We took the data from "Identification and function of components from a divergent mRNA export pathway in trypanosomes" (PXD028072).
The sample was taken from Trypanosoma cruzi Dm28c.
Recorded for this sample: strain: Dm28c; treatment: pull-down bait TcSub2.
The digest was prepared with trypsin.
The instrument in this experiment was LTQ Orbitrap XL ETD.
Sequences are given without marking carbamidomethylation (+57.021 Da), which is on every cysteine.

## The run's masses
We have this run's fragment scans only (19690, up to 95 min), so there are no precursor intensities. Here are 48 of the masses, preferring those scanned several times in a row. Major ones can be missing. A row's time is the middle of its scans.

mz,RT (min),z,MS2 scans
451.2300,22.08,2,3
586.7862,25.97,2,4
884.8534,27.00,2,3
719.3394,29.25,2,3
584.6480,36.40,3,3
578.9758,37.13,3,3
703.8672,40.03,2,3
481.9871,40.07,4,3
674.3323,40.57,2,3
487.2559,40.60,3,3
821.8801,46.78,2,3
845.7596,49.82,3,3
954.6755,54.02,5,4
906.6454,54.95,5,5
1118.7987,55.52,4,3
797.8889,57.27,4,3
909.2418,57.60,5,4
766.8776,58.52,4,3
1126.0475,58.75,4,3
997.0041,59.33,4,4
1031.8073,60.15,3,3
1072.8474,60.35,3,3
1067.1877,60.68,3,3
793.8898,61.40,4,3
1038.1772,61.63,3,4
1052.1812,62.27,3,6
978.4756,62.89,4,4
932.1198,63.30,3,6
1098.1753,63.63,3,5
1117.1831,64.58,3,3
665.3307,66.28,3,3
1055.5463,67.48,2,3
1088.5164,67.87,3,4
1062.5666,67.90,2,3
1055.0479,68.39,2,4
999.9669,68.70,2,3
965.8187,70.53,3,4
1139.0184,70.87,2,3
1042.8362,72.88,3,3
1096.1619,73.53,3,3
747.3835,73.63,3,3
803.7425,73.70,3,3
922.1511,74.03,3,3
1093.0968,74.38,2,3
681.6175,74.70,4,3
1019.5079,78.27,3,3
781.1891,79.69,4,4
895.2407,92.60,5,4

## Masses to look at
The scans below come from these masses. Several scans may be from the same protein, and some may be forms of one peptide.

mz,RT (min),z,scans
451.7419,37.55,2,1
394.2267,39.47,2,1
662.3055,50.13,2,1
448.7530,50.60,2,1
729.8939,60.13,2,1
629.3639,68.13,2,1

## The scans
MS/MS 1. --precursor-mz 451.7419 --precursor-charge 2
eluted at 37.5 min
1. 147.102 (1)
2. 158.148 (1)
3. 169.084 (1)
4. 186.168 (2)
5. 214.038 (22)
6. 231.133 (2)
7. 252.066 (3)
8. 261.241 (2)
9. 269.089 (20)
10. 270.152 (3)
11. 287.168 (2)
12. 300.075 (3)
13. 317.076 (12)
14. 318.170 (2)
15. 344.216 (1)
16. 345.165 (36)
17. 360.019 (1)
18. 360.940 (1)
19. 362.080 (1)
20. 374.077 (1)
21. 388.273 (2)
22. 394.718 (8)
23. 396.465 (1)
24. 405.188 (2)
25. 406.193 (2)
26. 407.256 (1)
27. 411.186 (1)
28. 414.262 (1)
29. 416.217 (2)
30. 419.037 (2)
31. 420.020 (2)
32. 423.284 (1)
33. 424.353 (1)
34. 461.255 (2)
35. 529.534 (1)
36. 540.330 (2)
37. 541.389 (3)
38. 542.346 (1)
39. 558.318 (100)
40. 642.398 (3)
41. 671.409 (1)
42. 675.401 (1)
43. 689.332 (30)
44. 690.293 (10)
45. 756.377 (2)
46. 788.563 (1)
Top hit: GGVMPSLNK [0.95]
Source protein: Histone H2A (P35066)
Matched peaks: 461.26 y4; 231.13 y4²⁺; 558.32 y5 +P; 689.33 y6 +M; 394.72 y7²⁺ +V; 345.17 b4; 756.38 b8; 540.33 y5-H2O

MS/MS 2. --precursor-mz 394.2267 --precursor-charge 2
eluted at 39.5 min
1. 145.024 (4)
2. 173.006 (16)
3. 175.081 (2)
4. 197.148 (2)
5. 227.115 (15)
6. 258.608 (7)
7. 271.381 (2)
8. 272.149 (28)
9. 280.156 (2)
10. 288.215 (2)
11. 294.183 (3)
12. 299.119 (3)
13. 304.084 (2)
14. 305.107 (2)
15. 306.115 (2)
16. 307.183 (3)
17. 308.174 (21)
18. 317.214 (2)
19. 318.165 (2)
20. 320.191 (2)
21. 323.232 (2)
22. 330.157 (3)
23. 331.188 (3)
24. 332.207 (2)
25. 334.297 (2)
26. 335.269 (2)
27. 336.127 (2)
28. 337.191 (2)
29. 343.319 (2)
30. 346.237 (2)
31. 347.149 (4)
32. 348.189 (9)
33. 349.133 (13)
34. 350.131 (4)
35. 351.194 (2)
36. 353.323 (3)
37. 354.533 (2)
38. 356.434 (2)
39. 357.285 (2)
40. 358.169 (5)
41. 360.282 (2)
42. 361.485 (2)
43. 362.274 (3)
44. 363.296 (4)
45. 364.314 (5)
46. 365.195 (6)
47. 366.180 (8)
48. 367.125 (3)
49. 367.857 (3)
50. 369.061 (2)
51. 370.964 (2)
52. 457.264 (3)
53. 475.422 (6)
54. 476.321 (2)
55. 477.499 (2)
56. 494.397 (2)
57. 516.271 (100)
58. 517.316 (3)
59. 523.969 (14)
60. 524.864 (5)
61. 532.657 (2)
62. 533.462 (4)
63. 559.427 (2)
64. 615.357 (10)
Top hit: TAVPFPR [0.80]
Source protein: Uncharacterized protein (TCDM_08797, V5BBG5), if the peptide is right
Matched peaks: 615.36 y5; 308.17 y5²⁺; 516.27 b5; 351.19 b4-H2O

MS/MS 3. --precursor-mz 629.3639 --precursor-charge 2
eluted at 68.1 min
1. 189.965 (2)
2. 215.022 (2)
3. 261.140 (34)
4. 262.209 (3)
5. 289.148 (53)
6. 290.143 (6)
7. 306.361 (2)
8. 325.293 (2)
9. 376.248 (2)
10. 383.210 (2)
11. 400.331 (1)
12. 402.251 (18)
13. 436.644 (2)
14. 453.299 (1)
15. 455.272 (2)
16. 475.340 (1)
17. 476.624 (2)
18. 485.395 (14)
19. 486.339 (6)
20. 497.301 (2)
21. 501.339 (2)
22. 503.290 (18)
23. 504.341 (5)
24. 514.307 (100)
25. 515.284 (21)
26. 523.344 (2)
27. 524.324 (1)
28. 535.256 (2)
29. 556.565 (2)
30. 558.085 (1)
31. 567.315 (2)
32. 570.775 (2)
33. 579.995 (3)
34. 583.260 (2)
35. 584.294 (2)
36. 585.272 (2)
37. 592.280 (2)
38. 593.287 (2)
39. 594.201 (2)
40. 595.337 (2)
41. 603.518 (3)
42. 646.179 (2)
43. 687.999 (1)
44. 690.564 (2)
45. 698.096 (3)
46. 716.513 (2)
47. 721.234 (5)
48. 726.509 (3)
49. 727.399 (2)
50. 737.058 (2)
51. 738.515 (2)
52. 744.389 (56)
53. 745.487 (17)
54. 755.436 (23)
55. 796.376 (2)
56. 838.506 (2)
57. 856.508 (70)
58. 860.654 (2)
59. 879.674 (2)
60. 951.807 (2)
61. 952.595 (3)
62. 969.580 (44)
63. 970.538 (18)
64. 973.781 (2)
Top hit: none found

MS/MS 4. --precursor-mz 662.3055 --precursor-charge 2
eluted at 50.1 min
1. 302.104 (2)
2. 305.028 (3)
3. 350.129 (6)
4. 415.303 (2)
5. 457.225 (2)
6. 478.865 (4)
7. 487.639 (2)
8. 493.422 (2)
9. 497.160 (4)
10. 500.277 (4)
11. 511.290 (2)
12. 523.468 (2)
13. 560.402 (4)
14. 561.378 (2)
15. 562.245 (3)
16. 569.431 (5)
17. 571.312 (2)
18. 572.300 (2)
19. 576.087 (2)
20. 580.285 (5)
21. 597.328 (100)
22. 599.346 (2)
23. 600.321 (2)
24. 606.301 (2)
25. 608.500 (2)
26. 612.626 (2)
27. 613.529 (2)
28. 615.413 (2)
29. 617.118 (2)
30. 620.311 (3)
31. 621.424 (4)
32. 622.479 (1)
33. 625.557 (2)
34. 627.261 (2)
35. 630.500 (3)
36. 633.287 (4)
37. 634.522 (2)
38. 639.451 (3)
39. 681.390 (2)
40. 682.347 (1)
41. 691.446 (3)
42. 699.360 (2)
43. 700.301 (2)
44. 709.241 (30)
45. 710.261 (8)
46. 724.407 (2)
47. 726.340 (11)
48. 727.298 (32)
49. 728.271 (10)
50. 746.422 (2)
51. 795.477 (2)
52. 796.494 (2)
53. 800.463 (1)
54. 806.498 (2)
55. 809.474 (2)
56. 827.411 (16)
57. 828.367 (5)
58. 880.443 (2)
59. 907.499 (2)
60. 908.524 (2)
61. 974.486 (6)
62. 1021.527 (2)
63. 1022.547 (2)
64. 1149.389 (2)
Top hit: DAYFTEPPPMR [0.99]
Source protein: WW domain-containing protein (C4B63_31g100, A0A2V2VAF0)
Matched peaks: 500.28 y4; 597.33 y5 +P; 726.34 y6 +E; 827.41 y7 +T; 974.49 y8 +F; 350.13 b3 +DAY; 727.30 b6 +FTE; 580.29 y5-NH3

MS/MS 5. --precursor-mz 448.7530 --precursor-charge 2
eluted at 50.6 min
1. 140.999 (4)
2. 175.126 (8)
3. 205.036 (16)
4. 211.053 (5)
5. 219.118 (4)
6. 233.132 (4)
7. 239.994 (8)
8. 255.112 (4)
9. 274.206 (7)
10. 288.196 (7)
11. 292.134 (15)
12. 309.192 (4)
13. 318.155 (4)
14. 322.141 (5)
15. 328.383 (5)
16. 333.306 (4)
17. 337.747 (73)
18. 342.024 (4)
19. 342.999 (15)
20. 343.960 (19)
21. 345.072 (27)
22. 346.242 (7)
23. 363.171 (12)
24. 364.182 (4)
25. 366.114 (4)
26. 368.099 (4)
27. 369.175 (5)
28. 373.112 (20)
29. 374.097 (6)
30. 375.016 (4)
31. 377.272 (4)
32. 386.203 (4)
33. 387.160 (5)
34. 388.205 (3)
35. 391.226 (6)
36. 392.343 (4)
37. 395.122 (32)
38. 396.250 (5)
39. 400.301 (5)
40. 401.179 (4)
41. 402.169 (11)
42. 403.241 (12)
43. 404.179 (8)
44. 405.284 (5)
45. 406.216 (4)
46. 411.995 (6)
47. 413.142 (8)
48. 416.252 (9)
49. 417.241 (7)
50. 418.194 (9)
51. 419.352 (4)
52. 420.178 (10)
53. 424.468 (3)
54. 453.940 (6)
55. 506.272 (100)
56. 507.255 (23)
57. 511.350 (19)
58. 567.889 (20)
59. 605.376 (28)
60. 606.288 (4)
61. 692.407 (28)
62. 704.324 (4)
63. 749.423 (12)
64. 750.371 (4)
Top hit: FGSVAFLR [0.90]
Source protein: Uncharacterized protein (TCDM_08797, V5BBG5)
Matched peaks: 288.20 y2 +LR; 605.38 y5 +VAF; 692.41 y6 +S; 749.42 y7 +G; 292.13 b3 +FGS

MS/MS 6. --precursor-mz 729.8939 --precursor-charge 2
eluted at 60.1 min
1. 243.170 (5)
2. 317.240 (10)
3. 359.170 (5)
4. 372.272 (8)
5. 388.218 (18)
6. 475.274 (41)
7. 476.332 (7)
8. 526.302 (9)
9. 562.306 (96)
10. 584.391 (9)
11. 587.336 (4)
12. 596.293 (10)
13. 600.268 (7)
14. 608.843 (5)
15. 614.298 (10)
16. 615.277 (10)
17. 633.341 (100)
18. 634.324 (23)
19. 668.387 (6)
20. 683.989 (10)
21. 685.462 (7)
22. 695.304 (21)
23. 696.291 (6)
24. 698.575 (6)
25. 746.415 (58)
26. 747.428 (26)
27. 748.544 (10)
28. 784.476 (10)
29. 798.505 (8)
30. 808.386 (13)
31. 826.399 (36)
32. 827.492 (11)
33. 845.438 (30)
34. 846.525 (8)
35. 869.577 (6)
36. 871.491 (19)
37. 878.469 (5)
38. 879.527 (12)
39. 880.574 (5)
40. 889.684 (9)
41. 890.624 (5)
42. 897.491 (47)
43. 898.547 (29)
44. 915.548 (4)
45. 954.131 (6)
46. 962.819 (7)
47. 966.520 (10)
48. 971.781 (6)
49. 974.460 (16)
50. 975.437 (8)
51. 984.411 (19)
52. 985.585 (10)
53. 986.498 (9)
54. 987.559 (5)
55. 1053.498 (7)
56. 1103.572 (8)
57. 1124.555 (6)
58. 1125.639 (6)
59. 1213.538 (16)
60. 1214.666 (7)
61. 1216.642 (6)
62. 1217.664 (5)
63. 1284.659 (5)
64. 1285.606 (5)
Top hit: EILEEVLASSAAAR [0.99]
Source protein: Trans-sialidase (C4B63_26g280, A0A2V2VDU1)
Matched peaks: 388.22 y4; 475.27 y5 +S; 562.31 y6 +S; 633.34 y7 +A; 746.42 y8 +L; 1103.57 y11 +EEV; 1216.64 y12 +L; 608.84 y12²⁺; 614.30 b5; 897.49 b8 +VLA; 1284.66 b13; 827.49 y9-H2O; 596.29 b5-H2O; 966.52 b9-H2O; 1124.56 b11-H2O; 747.43 y8+i; 1217.66 y12+i

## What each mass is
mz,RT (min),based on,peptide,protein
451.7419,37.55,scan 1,GGVMPSLNK,Histone H2A (P35066)
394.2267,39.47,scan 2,TAVPFPR (uncertain),"Uncharacterized protein (V5BBG5), if the peptide is right"
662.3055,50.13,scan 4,DAYFTEPPPMR,WW domain-containing protein (A0A2V2VAF0)
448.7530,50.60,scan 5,FGSVAFLR,Uncharacterized protein (V5BBG5)
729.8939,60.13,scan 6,EILEEVLASSAAAR,Trans-sialidase (A0A2V2VDU1)
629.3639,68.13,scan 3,no label,-